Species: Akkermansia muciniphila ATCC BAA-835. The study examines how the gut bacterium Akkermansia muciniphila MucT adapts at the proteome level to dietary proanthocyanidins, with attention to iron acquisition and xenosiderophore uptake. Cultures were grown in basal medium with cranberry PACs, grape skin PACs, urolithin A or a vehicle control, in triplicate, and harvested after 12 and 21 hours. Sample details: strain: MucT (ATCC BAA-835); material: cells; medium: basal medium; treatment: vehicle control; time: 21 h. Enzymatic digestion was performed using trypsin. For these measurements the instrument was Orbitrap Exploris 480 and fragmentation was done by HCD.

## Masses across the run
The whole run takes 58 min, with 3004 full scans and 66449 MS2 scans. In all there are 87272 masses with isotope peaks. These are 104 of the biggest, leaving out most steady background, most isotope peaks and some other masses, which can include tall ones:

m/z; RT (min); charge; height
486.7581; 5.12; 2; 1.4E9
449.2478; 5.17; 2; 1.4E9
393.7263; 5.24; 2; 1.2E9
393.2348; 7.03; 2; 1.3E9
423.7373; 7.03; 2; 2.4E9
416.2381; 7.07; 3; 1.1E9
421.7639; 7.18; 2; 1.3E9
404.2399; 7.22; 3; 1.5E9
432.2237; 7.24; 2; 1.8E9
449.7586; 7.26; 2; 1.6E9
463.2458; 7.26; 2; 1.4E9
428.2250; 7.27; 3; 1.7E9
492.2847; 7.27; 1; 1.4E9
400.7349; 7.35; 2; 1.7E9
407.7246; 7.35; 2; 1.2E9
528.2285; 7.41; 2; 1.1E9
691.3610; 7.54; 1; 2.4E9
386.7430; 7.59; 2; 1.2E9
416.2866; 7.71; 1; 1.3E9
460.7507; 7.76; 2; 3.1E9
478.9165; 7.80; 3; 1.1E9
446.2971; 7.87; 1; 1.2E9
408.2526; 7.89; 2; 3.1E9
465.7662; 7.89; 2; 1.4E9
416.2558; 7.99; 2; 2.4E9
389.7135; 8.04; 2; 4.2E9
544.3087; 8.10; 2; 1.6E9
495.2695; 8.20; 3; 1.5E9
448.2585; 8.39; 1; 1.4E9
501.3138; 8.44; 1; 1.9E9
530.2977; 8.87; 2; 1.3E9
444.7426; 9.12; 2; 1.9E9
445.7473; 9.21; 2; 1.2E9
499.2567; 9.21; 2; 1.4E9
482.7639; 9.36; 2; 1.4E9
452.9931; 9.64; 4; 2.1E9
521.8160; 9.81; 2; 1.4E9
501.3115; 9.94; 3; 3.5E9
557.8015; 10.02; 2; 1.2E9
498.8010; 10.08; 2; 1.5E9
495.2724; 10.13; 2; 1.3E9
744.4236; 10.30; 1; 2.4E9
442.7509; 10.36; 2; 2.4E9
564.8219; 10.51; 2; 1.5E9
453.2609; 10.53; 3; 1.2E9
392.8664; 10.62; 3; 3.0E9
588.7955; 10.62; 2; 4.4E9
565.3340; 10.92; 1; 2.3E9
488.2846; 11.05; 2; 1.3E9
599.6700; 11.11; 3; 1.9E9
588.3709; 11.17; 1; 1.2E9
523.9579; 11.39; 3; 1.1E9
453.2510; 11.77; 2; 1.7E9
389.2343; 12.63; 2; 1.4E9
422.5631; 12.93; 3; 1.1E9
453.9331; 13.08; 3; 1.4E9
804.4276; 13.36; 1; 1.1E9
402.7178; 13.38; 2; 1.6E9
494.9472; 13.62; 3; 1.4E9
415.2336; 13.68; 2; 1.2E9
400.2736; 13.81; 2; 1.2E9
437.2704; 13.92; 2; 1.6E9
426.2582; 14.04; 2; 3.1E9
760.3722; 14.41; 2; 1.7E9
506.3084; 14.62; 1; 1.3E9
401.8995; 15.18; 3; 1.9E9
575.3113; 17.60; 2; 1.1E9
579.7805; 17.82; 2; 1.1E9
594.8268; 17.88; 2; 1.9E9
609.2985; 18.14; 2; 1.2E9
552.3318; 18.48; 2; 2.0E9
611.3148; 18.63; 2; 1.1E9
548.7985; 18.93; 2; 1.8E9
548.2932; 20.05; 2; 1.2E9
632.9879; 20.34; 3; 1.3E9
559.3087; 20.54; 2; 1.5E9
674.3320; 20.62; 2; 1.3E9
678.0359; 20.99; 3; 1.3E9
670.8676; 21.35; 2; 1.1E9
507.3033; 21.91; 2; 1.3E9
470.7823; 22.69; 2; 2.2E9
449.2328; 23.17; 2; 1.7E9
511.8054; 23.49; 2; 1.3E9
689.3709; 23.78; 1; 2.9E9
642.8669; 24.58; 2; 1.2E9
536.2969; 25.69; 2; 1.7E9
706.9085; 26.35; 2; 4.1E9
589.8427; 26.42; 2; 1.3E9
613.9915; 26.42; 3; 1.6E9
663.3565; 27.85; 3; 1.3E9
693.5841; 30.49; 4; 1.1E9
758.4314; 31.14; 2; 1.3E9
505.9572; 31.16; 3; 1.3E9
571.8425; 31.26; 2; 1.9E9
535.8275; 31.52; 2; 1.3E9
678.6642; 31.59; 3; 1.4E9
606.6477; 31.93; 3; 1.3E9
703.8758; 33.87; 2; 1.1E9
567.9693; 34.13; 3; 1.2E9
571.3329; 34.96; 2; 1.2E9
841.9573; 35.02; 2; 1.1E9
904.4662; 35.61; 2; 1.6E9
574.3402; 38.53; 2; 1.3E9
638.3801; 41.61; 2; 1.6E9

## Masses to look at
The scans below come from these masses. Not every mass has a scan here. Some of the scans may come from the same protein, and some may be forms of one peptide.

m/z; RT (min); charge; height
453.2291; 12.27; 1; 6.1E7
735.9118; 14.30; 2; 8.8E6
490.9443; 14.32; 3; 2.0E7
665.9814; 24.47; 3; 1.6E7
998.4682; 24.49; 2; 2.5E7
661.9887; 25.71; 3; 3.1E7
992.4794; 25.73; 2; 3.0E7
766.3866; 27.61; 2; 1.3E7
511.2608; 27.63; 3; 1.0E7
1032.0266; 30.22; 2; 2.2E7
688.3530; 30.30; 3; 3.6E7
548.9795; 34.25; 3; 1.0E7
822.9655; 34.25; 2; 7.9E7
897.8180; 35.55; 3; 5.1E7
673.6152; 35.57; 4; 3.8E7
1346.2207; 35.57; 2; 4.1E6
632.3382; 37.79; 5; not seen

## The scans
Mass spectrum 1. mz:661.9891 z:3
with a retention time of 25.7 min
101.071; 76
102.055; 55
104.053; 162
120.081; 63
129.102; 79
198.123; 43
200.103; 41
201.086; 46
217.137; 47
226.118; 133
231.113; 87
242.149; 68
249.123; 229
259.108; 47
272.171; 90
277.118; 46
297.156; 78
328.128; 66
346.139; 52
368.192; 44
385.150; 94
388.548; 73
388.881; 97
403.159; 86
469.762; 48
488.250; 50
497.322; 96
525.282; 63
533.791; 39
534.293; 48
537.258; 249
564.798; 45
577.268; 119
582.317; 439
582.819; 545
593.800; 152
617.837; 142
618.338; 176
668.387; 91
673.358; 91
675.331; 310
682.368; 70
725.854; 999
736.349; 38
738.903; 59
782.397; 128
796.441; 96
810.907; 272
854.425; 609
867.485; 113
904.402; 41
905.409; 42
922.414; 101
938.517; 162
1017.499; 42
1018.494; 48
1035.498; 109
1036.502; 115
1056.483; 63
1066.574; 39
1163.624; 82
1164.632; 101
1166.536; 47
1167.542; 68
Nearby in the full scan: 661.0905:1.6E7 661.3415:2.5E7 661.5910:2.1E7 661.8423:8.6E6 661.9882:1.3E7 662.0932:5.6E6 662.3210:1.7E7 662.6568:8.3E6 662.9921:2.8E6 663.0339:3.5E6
Candidate sequences: {"EFSGITYLPRQDGSSNGR": "99%"}
Interpreted peaks: 725.854 [y_13++], 854.425 [y_16++], 675.331 [y_12++], 810.907 [y_15++], 537.258 [y_10++], 249.123 [a_2], 593.800 [y_11++], 782.397 [y_14++], 577.268 [y_6], 403.159 [b_4-H2O], 101.071 [imm Q], 120.081 [imm F], 1056.483 [y_10-NH3], 102.055 [a_1], 346.139 [b_3-H2O], 259.108 [b_2-H2O], 277.118 [b_2]
Probably mixed in: EAVSKDYEIMLQAPQAAQGNPKPR (4+), giving 201.086 [b_2], 272.171 [y_2], 497.322 [y_4], 668.387 [y_6], 796.441 [y_7], 867.485 [y_8], 922.414 [b_8], 938.517 [y_9], 1035.498 [b_9], 1066.574 [y_10], 1163.624 [y_11], 1166.536 [b_10]

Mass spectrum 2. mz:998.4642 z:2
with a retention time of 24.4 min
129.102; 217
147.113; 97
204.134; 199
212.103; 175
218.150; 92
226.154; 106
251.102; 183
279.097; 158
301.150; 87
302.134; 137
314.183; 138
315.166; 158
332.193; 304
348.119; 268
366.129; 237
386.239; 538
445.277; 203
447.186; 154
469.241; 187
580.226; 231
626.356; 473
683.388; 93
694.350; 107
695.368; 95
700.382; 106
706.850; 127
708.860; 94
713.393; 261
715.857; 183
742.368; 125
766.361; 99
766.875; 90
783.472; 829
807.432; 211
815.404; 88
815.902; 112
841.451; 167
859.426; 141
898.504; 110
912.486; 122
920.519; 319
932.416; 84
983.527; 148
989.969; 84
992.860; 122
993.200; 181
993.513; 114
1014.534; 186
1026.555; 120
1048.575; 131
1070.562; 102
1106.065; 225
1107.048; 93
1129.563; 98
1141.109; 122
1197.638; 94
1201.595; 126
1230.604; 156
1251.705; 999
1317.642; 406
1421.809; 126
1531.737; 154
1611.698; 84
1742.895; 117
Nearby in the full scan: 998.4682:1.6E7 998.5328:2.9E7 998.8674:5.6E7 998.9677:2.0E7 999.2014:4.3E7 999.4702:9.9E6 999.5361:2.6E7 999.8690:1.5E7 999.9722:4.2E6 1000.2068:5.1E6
Candidate sequences: {"DYSVDVSTDGEKWQPAAK": "90%"}
Interpreted peaks: 386.239 [y_4], 1317.642 [y_12], 348.119 [b_3-H2O], 366.129 [b_3], 580.226 [b_5], 129.102 [y_1-H2O], 1014.534 [y_9], 251.102 [a_2], 279.097 [b_2], 315.166 [internal GEK], 1230.604 [y_11], 447.186 [b_4-H2O], 1531.737 [y_14], 859.426 [y_16++], 302.134 [internal SVD], 815.902 [y_15++], 700.382 [y_6], 1129.563 [y_10], 147.113 [y_1], 708.860 [y_13++], 218.150 [y_2]

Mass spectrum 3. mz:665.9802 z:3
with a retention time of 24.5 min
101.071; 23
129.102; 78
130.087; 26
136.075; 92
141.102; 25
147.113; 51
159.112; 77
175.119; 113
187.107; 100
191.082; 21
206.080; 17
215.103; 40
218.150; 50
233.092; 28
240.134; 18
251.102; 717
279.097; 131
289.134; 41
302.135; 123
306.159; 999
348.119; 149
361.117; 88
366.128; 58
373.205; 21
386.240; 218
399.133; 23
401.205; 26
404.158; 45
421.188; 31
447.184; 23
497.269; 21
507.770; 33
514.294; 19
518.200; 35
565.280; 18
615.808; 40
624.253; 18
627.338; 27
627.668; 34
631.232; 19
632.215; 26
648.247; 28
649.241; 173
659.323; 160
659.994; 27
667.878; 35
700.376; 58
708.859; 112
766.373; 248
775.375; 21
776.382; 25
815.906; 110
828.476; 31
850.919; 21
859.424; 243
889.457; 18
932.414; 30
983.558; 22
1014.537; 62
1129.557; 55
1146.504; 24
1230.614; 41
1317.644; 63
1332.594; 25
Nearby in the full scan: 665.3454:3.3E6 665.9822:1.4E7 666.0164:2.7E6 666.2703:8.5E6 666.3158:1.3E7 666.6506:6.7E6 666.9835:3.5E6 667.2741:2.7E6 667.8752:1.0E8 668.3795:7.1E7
Same neutral mass as scan 2, at another charge and at about the same time. Shared peaks include scan 2's y_6, y_9, y_10, y_11, y_12, y_13++, y_15++ and y_16++.
Candidate sequences: {"DYSVDVSTDGEKWQPAAK": "99%"}
Interpreted peaks: 251.102 [a_2], 766.373 [y_14++], 859.424 [y_16++], 386.240 [y_4], 659.323 [y_12++], 348.119 [b_3-H2O], 279.097 [b_2], 302.135 [internal SVD], 708.859 [y_13++], 815.906 [y_15++], 187.107 [internal SV], 136.075 [imm Y], 129.102 [y_1-H2O], 159.112 [internal SV-CO], 1317.644 [y_12], 1014.537 [y_9], 366.128 [b_3], 700.376 [y_6], 1129.557 [y_10], 147.113 [y_1], 218.150 [y_2], 1230.614 [y_11], 215.103 [internal VD], 615.808 [y_11++], 507.770 [y_9++], 828.476 [y_7], 130.087 [y_1-NH3], 401.205 [internal SVDV], 447.184 [b_4-H2O], 101.071 [imm Q], 850.919 [y_16-NH3++], 497.269 [y_5-NH3], 514.294 [y_5], 240.134 [internal PAA], 565.280 [y_10++]

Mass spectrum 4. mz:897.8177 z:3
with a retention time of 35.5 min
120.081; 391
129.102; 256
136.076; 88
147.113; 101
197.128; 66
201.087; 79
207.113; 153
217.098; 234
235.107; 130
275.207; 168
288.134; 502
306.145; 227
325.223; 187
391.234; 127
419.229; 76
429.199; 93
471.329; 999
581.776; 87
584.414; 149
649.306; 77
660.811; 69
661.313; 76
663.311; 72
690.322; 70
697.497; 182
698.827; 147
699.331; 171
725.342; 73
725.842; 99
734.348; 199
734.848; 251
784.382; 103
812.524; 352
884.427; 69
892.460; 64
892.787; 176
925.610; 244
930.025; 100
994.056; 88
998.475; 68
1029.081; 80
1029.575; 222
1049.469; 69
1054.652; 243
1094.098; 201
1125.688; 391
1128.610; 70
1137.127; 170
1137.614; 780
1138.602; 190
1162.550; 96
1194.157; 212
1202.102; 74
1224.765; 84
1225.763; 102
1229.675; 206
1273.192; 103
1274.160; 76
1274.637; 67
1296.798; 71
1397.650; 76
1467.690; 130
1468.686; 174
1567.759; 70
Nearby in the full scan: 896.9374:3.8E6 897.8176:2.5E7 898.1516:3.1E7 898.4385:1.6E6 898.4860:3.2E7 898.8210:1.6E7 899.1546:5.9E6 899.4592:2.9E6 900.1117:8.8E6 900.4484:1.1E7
Candidate sequences: {"FSALSEAQGRDYAAVAELDIIPVKK": "99%"}
Interpreted peaks: 471.329 [y_4], 288.134 [b_3-H2O], 1125.688 [y_10], 120.081 [imm F], 812.524 [y_7], 129.102 [y_1-H2O], 734.848 [b_14++ iso1], 925.610 [y_8], 1054.652 [y_9], 217.098 [b_2-H2O], 306.145 [b_3], 734.348 [b_14++], 325.223 [internal PVK], 697.497 [y_6], 1468.686 [b_14 iso1], 699.331 [b_13++ iso1], 275.207 [y_2], 207.113 [a_2], 584.414 [y_5], 698.827 [b_13++], 1467.690 [b_14], 235.107 [b_2], 391.234 [a_4], 1225.763 [y_11 iso1], 147.113 [y_1], 725.842 [b_14-NH3++], 1162.550 [b_11], 429.199 [internal AELD], 136.076 [imm Y], 581.776 [b_11++], 1224.765 [y_11], 1029.081 [y_19++], 201.087 [internal EA], 419.229 [b_4], 725.342 [b_14-H2O++], 663.311 [b_12++], 690.322 [b_13-NH3++], 1128.610 [y_21-NH3++], 197.128 [internal PV]

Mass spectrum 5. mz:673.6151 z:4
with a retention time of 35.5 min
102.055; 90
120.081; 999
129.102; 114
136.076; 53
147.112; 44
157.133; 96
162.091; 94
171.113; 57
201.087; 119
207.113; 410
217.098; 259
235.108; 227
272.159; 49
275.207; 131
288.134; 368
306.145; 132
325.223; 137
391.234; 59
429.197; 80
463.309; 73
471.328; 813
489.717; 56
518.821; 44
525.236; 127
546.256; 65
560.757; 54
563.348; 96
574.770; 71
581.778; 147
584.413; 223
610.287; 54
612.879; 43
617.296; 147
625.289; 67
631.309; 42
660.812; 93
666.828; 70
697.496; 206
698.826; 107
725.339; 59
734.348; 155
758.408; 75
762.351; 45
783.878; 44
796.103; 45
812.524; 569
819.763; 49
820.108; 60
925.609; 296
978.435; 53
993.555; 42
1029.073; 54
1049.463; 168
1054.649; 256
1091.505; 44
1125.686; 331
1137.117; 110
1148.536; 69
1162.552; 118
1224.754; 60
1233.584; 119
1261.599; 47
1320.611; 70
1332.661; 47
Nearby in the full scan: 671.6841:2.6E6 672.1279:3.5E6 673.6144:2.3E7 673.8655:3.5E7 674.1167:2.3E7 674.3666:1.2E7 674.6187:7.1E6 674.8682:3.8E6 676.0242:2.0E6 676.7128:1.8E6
Same neutral mass as scan 4, in a different charge state and at about the same time. Shared peaks include scan 4's y_5, y_6, y_7, y_8, y_9, y_10, y_11 and y_19++.
Candidate sequences: {"FSALSEAQGRDYAAVAELDIIPVKK": "99%"}
Interpreted peaks: 120.081 [imm F], 471.328 [y_4], 812.524 [y_7], 207.113 [a_2], 288.134 [b_3-H2O], 1125.686 [y_10], 925.609 [y_8], 217.098 [b_2-H2O], 1054.649 [y_9], 235.108 [b_2], 584.413 [y_5], 697.496 [y_6], 734.348 [b_14++], 617.296 [b_6-H2O], 581.778 [b_11++], 325.223 [internal PVK], 306.145 [b_3], 275.207 [y_2], 201.087 [internal EA], 1162.552 [b_11], 129.102 [y_1-H2O], 1137.117 [y_21++], 698.826 [b_13++], 563.348 [y_10++], 102.055 [imm E], 429.197 [internal AELD], 758.408 [y_21+++], 463.309 [y_8++], 1224.754 [y_11], 725.339 [b_14-H2O++], 171.113 [internal AV], 1029.073 [y_19++], 136.076 [imm Y], 272.159 [internal SAL], 796.103 [y_22+++], 147.112 [y_1], 783.878 [b_15++], 518.821 [y_9-H2O++], 612.879 [y_11++], 993.555 [y_18++]

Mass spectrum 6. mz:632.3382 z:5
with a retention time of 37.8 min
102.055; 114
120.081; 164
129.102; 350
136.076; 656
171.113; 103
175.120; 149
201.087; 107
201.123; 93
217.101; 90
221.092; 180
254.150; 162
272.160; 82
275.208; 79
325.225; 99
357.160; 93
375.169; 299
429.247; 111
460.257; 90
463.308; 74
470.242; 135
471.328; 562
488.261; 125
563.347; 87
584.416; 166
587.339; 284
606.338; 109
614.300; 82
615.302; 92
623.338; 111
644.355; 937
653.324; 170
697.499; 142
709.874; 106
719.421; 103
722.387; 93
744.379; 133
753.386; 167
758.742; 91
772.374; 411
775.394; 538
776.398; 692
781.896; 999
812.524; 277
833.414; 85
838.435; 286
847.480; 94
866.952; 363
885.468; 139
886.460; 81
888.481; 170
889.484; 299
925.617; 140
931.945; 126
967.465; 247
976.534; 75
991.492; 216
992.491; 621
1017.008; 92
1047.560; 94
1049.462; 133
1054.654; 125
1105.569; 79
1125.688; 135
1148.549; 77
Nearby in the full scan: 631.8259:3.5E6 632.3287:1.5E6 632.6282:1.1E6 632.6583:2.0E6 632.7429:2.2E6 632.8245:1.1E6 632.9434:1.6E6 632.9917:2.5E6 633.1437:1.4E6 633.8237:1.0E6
Against scan 5, the neutral mass is about 466.22 Da heavier. Recurring here: that scan's y_5, y_6, y_7, y_8, y_8++, y_9, y_10 and y_10++. Moved by the same mass, divided by the ion's charge: that scan's b_3 to 772.374 (b_6 here), b_13++ to 931.945 (b_16++ here), b_14++ to 967.465 (b_17++ here), b_15++ to 1017.008 (b_18++ here).
Candidate sequences: {"YFRFSALSEAQGRDYAAVAELDIIPVKK": "90%"}
Interpreted peaks: 136.076 [imm Y], 471.328 [y_4], 772.374 [b_6], 129.102 [y_1-H2O], 812.524 [y_7], 967.465 [b_17++], 584.416 [y_5], 120.081 [imm F], 254.150 [internal SAL-H2O], 697.499 [y_6], 925.617 [y_8], 885.468 [b_7], 1125.688 [y_10], 744.379 [a_6], 931.945 [b_16++], 1054.654 [y_9], 102.055 [imm E], 325.225 [internal PVK], 1017.008 [b_18++], 563.347 [y_10++], 614.300 [b_4], 272.160 [internal SAL], 275.208 [y_2], 463.308 [y_8++]

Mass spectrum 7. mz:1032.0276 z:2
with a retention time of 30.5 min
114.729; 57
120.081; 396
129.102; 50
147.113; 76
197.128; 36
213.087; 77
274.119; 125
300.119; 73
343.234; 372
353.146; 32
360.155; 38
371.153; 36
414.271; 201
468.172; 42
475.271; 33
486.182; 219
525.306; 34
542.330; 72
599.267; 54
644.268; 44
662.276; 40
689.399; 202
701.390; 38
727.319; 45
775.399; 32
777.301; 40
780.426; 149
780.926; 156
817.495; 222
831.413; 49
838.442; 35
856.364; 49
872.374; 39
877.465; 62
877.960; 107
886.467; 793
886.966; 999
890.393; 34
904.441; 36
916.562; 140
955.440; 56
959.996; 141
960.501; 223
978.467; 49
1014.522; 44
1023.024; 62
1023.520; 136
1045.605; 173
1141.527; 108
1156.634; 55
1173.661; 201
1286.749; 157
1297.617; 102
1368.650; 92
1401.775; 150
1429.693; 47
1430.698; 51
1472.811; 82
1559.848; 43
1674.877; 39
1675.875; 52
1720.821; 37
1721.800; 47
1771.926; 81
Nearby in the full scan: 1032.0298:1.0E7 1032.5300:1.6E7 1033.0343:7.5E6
Candidate sequences: {"GSFPDSADLQEVKFQAPVK": "99%"}
Interpreted peaks: 886.966 [y_16++ iso1], 886.467 [y_16++], 120.081 [imm F], 343.234 [y_3], 960.501 [y_17++ iso1], 817.495 [y_7], 486.182 [internal PDSAD], 689.399 [y_6], 414.271 [y_4], 1173.661 [y_10], 1045.605 [y_9], 1286.749 [y_11], 780.926 [y_14++ iso1], 1401.775 [y_12], 780.426 [y_14++], 959.996 [y_17++], 916.562 [y_8], 1023.520 [precursor-NH3++], 274.119 [b_3-H2O], 877.960 [y_16-NH3++], 1472.811 [y_13], 1771.926 [y_16], 213.087 [internal PD], 147.113 [y_1], 300.119 [internal PDS], 542.330 [y_5], 877.465 [y_16-H2O++], 1023.024 [precursor-H2O++], 1156.634 [y_10-NH3], 599.267 [internal PDSADL], 1675.875 [y_15 iso1], 129.102 [y_1-H2O], 644.268 [b_7-H2O], 1559.848 [y_14], 777.301 [b_8], 662.276 [b_7], 1674.877 [y_15], 872.374 [b_9-H2O], 360.155 [internal FPD], 701.390 [y_12++], 1720.821 [b_16], 197.128 [internal PV], 525.306 [y_5-NH3], 890.393 [b_9]

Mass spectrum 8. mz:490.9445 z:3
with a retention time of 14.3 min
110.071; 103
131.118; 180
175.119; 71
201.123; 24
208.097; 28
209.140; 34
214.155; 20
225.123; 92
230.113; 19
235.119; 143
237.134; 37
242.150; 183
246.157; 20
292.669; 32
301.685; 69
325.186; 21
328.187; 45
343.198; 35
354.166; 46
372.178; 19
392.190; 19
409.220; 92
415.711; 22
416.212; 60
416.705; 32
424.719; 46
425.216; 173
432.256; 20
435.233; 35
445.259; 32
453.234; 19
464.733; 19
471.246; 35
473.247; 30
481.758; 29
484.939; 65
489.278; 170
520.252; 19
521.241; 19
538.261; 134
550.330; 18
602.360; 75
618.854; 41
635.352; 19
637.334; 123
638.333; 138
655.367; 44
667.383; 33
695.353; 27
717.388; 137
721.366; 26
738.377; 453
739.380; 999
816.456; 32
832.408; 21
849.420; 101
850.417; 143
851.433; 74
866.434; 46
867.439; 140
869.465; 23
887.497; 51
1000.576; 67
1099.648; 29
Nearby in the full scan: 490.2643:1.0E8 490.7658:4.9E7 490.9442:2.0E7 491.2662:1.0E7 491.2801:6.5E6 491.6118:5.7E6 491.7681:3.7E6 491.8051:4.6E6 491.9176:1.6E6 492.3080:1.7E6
Candidate sequences: {"HPHVLAVDLGKER": "99%"}
Interpreted peaks: 489.278 [y_4], 235.119 [b_2], 717.388 [y_6], 110.071 [imm H], 602.360 [y_5], 175.119 [y_1], 301.685 [y_5++], 1000.576 [y_9], 484.939 [precursor-H2O+++], 887.497 [y_8], 354.166 [b_3-H2O], 328.187 [b_6++], 655.367 [b_6], 618.854 [y_11++], 435.233 [b_8++], 471.246 [b_4], 667.383 [y_12++], 292.669 [b_5++], 816.456 [y_7], 445.259 [y_12+++], 1099.648 [y_10], 869.465 [b_8], 432.256 [y_3], 453.234 [b_4-H2O], 372.178 [b_3], 550.330 [y_10++]

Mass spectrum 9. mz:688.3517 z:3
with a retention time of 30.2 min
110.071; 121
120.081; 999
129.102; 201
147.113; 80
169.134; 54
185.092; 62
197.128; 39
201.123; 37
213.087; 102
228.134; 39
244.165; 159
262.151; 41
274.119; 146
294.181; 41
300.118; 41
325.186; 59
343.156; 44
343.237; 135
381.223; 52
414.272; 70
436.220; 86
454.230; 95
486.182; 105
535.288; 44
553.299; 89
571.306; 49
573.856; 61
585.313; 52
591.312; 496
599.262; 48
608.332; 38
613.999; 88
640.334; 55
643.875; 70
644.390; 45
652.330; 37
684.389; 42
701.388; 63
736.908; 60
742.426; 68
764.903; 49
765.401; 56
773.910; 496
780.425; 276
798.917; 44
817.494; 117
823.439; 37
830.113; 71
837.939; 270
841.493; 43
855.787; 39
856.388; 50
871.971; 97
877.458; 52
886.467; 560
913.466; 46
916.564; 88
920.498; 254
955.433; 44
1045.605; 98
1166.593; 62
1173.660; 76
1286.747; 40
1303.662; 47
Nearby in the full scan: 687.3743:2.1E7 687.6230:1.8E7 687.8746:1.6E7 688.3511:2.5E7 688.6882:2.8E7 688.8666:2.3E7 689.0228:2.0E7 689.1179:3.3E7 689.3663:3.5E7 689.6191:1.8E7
Same neutral mass as scan 7, in a different charge state and at about the same time. Shared peaks include that scan's y_7, y_8, y_9, y_10, y_11, y_12++, y_14++ and y_16++.
Candidate sequences: {"GSFPDSADLQEVKFQAPVK": "99%"}
Interpreted peaks: 120.081 [imm F], 886.467 [y_16++], 591.312 [y_16+++], 780.425 [y_14++], 837.939 [y_15++], 129.102 [y_1-H2O], 274.119 [b_3-H2O], 343.237 [y_3], 817.494 [y_7], 486.182 [internal PDSAD], 213.087 [internal PD], 1045.605 [y_9], 916.564 [y_8], 147.113 [y_1], 1173.660 [y_10], 414.272 [y_4], 643.875 [y_11++], 701.388 [y_12++], 185.092 [internal PD-CO], 736.908 [y_13++], 640.334 [y_17+++], 169.134 [internal PV-CO], 877.458 [y_16-H2O++], 300.118 [internal PDS], 1286.747 [y_11], 197.128 [internal PV]
Probably mixed in: EAGLTVLNDPPVPGAHNTQVTFLHPK (4+), giving 244.165 [y_2], 381.223 [y_3], 571.306 [b_6], 684.389 [b_7], 742.426 [y_6], 841.493 [y_7], 913.466 [b_9]

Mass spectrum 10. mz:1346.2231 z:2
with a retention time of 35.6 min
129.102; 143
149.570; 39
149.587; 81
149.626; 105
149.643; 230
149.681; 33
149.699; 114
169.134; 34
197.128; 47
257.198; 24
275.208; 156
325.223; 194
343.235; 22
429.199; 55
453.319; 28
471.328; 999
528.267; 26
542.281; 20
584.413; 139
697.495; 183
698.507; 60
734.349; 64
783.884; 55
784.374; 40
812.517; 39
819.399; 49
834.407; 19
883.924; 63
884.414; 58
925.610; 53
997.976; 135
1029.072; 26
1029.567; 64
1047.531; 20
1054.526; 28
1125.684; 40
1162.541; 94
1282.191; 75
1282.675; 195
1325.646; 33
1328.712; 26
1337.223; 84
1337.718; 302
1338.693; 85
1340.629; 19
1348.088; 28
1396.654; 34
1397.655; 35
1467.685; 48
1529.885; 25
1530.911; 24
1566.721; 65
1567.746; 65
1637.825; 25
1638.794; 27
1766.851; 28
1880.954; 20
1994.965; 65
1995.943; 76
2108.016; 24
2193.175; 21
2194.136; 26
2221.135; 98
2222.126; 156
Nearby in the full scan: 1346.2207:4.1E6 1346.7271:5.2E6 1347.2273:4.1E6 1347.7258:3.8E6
The same neutral mass as scan 5, at another charge and at about the same time. The peaks in common include that scan's y_2, y_4, y_5, y_6, y_7, y_8, y_10 and y_19++.
Candidate sequences: {"FSALSEAQGRDYAAVAELDIIPVKK": "99%"}
Interpreted peaks: 471.328 [y_4], 1337.718 [precursor-NH3++], 325.223 [internal PVK], 697.495 [y_6], 2222.126 [b_21 iso1], 275.208 [y_2], 129.102 [y_1-H2O], 584.413 [y_5], 997.976 [b_19++], 2221.135 [b_21], 1162.541 [b_11], 1337.223 [precursor-H2O++], 1994.965 [b_19], 734.349 [b_14++], 883.924 [b_17++], 783.884 [b_15++], 429.199 [internal AELD], 925.610 [y_8], 819.399 [b_16++], 1467.685 [b_14], 197.128 [internal PV], 1125.684 [y_10], 812.517 [y_7], 1397.655 [b_13 iso1], 1396.654 [b_13], 169.134 [internal PV-CO], 453.319 [y_4-H2O], 1766.851 [b_17], 1054.526 [b_20++], 1029.072 [y_19++], 1529.885 [y_14], 2108.016 [b_20], 257.198 [y_2-H2O], 1047.531 [b_10], 834.407 [b_8]

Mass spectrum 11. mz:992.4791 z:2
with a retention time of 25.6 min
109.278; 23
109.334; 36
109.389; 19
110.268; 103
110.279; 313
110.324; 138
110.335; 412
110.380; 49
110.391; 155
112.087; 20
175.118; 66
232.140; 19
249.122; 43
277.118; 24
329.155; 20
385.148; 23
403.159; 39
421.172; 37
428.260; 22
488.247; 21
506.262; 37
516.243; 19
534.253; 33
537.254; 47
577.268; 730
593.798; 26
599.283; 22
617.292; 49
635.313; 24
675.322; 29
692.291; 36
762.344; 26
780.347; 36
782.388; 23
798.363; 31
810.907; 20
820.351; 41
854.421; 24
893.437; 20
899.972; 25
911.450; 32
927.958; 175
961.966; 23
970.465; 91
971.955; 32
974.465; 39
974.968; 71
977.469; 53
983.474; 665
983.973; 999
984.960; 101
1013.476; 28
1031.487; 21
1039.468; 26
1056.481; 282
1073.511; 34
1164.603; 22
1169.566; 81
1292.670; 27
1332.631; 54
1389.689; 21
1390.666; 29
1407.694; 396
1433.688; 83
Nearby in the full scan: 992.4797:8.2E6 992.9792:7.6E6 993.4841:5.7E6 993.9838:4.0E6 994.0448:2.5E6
Same neutral mass as scan 1, at another charge and at about the same time. Recurring here: scan 1's b_2, y_6, y_10++, y_11++, y_12++, y_14++, y_15++ and y_16++.
Candidate sequences: {"EFSGITYLPRQDGSSNGR": "99%"}
Interpreted peaks: 983.973 [precursor-NH3++], 577.268 [y_6], 983.474 [precursor-H2O++], 1407.694 [b_12], 1056.481 [y_10-NH3], 927.958 [y_17++], 1433.688 [y_13-NH3], 1169.566 [y_11-NH3], 175.118 [y_1], 1332.631 [y_12-NH3], 617.292 [b_6-H2O], 537.254 [y_10++], 249.122 [a_2], 820.351 [y_8], 403.159 [b_4-H2O], 421.172 [b_4], 506.262 [a_5], 780.347 [b_7-H2O], 692.291 [y_7], 1073.511 [y_10], 534.253 [b_5], 911.450 [b_8], 798.363 [b_7], 1390.666 [b_12-NH3], 675.322 [y_12++], 1292.670 [b_11], 593.798 [y_11++], 277.118 [b_2], 854.421 [y_16++], 782.388 [y_14++], 1164.603 [b_10], 1389.689 [b_12-H2O], 112.087 [imm R-NH3], 810.907 [y_15++], 329.155 [y_3-NH3], 893.437 [b_8-H2O], 232.140 [y_2], 516.243 [b_5-H2O]

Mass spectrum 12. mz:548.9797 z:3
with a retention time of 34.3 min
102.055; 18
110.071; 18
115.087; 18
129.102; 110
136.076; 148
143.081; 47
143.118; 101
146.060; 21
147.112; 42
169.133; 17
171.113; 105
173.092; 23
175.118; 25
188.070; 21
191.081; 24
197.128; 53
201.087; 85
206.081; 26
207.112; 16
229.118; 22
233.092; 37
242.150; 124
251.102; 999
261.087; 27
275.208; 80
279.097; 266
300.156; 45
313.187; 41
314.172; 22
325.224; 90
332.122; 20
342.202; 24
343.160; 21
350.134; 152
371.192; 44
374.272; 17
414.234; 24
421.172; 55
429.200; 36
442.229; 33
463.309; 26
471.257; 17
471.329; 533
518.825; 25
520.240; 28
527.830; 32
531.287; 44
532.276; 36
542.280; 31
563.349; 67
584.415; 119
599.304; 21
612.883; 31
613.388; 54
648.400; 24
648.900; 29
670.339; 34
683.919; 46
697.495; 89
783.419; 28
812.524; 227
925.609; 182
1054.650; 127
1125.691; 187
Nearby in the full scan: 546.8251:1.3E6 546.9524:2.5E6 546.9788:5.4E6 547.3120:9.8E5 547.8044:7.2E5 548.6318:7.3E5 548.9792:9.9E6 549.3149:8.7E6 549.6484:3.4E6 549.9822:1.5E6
Relative to scan 4, this peptide measures about 1046.51 Da lighter. Recurring here: that scan's y_2, y_4, y_5, y_6, y_7, y_8, y_9 and y_10. Moved by the same mass: that scan's b_14 to 421.172 (b_4 here).
Candidate sequences: {"DYAAVAELDIIPVKK": "99%"}
Interpreted peaks: 251.102 [a_2], 471.329 [y_4], 279.097 [b_2], 812.524 [y_7], 1125.691 [y_10], 925.609 [y_8], 350.134 [b_3], 136.076 [imm Y], 1054.650 [y_9], 242.150 [internal AAV], 584.415 [y_5], 129.102 [y_1-H2O], 171.113 [internal AV], 143.118 [internal AV-CO], 325.224 [internal PVK], 697.495 [y_6], 201.087 [internal AE], 275.208 [y_2], 563.349 [y_10++], 421.172 [b_4], 197.128 [internal PV], 143.081 [internal AA], 683.919 [y_13++], 300.156 [internal VAE], 371.192 [internal AVAE], 147.112 [y_1], 313.187 [internal AAVA], 429.200 [internal AELD], 527.830 [y_9++], 612.883 [y_11++], 648.900 [y_12++ iso1], 520.240 [b_5], 261.087 [b_2-H2O], 463.309 [y_8++], 518.825 [y_9-H2O++], 648.400 [y_12++], 342.202 [internal LDI], 173.092 [internal AE-CO], 229.118 [internal LD], 314.172 [internal AEL], 332.122 [b_3-H2O], 115.087 [internal AA-CO], 102.055 [imm E], 374.272 [y_3], 169.133 [internal PV-CO]

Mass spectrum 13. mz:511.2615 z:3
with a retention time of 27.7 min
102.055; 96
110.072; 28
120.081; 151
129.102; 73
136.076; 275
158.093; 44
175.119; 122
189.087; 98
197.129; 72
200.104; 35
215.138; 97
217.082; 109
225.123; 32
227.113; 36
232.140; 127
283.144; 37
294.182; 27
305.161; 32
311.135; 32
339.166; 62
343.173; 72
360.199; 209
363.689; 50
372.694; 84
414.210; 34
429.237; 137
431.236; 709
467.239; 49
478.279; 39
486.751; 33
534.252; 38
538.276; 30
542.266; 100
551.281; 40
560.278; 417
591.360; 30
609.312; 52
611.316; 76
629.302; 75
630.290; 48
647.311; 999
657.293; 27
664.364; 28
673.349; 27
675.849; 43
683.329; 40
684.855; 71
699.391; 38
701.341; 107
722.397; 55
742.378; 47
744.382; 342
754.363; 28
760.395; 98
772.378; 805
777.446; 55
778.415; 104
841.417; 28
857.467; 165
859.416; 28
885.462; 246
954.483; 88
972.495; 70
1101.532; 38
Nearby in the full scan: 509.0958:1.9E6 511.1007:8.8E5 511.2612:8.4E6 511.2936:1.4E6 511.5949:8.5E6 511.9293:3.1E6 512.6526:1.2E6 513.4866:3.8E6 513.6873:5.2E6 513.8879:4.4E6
Candidate sequences: {"YFRFSALSEAQGR": "99%"}
Interpreted peaks: 647.311 [y_6], 772.378 [b_6], 431.236 [y_4], 560.278 [y_5], 744.382 [a_6], 136.076 [imm Y], 885.462 [b_7], 360.199 [y_3], 857.467 [a_7], 120.081 [imm F], 232.140 [y_2], 175.119 [y_1], 217.082 [internal SE], 701.341 [b_5], 542.266 [y_5-H2O], 760.395 [y_7], 189.087 [internal SE-CO], 102.055 [imm E], 954.483 [b_8-H2O], 611.316 [y_11++], 629.302 [y_6-H2O], 343.173 [y_3-NH3], 684.855 [y_12++], 972.495 [b_8], 467.239 [b_3], 630.290 [y_6-NH3], 742.378 [y_7-H2O], 158.093 [y_1-NH3], 675.849 [y_12-H2O++], 683.329 [b_5-H2O], 1101.532 [b_9], 283.144 [a_2], 200.104 [internal AQ], 414.210 [y_4-NH3], 486.751 [b_8++], 311.135 [b_2], 538.276 [internal FRFS], 754.363 [b_6-H2O], 673.349 [a_5]

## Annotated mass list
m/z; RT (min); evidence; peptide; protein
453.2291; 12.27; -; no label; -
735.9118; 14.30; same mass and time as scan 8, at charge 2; HPHVLAVDLGKER; beta-galactosidase (B2UQC2)
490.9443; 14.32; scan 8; HPHVLAVDLGKER; beta-galactosidase (B2UQC2)
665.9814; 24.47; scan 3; DYSVDVSTDGEKWQPAAK; beta-galactosidase (B2UQC2)
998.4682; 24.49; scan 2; DYSVDVSTDGEKWQPAAK; beta-galactosidase (B2UQC2)
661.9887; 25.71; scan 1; EFSGITYLPRQDGSSNGR; beta-galactosidase (B2UQC2)
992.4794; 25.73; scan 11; EFSGITYLPRQDGSSNGR; beta-galactosidase (B2UQC2)
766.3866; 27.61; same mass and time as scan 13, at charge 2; YFRFSALSEAQGR; beta-galactosidase (B2UQC2)
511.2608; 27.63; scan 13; YFRFSALSEAQGR; beta-galactosidase (B2UQC2)
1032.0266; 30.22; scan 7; GSFPDSADLQEVKFQAPVK; beta-galactosidase (B2UQC2)
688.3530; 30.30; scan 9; GSFPDSADLQEVKFQAPVK; beta-galactosidase (B2UQC2)
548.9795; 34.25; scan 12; DYAAVAELDIIPVKK; beta-galactosidase (B2UQC2)
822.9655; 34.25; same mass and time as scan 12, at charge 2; DYAAVAELDIIPVKK; beta-galactosidase (B2UQC2)
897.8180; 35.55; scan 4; FSALSEAQGRDYAAVAELDIIPVKK; beta-galactosidase (B2UQC2)
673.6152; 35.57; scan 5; FSALSEAQGRDYAAVAELDIIPVKK; beta-galactosidase (B2UQC2)
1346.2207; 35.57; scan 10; FSALSEAQGRDYAAVAELDIIPVKK; beta-galactosidase (B2UQC2)
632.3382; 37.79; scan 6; YFRFSALSEAQGRDYAAVAELDIIPVKK; beta-galactosidase (B2UQC2)

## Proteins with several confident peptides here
- Scans 1, 2, 3, 4, 5, 6, 7, 8, 9, 10, 11, 12 and 13: 8 peptides of beta-galactosidase (Amuc_0824, B2UQC2). These scans cover residues 1165-1195, 1198-1234 and 1237-1264 of its 1264 residues.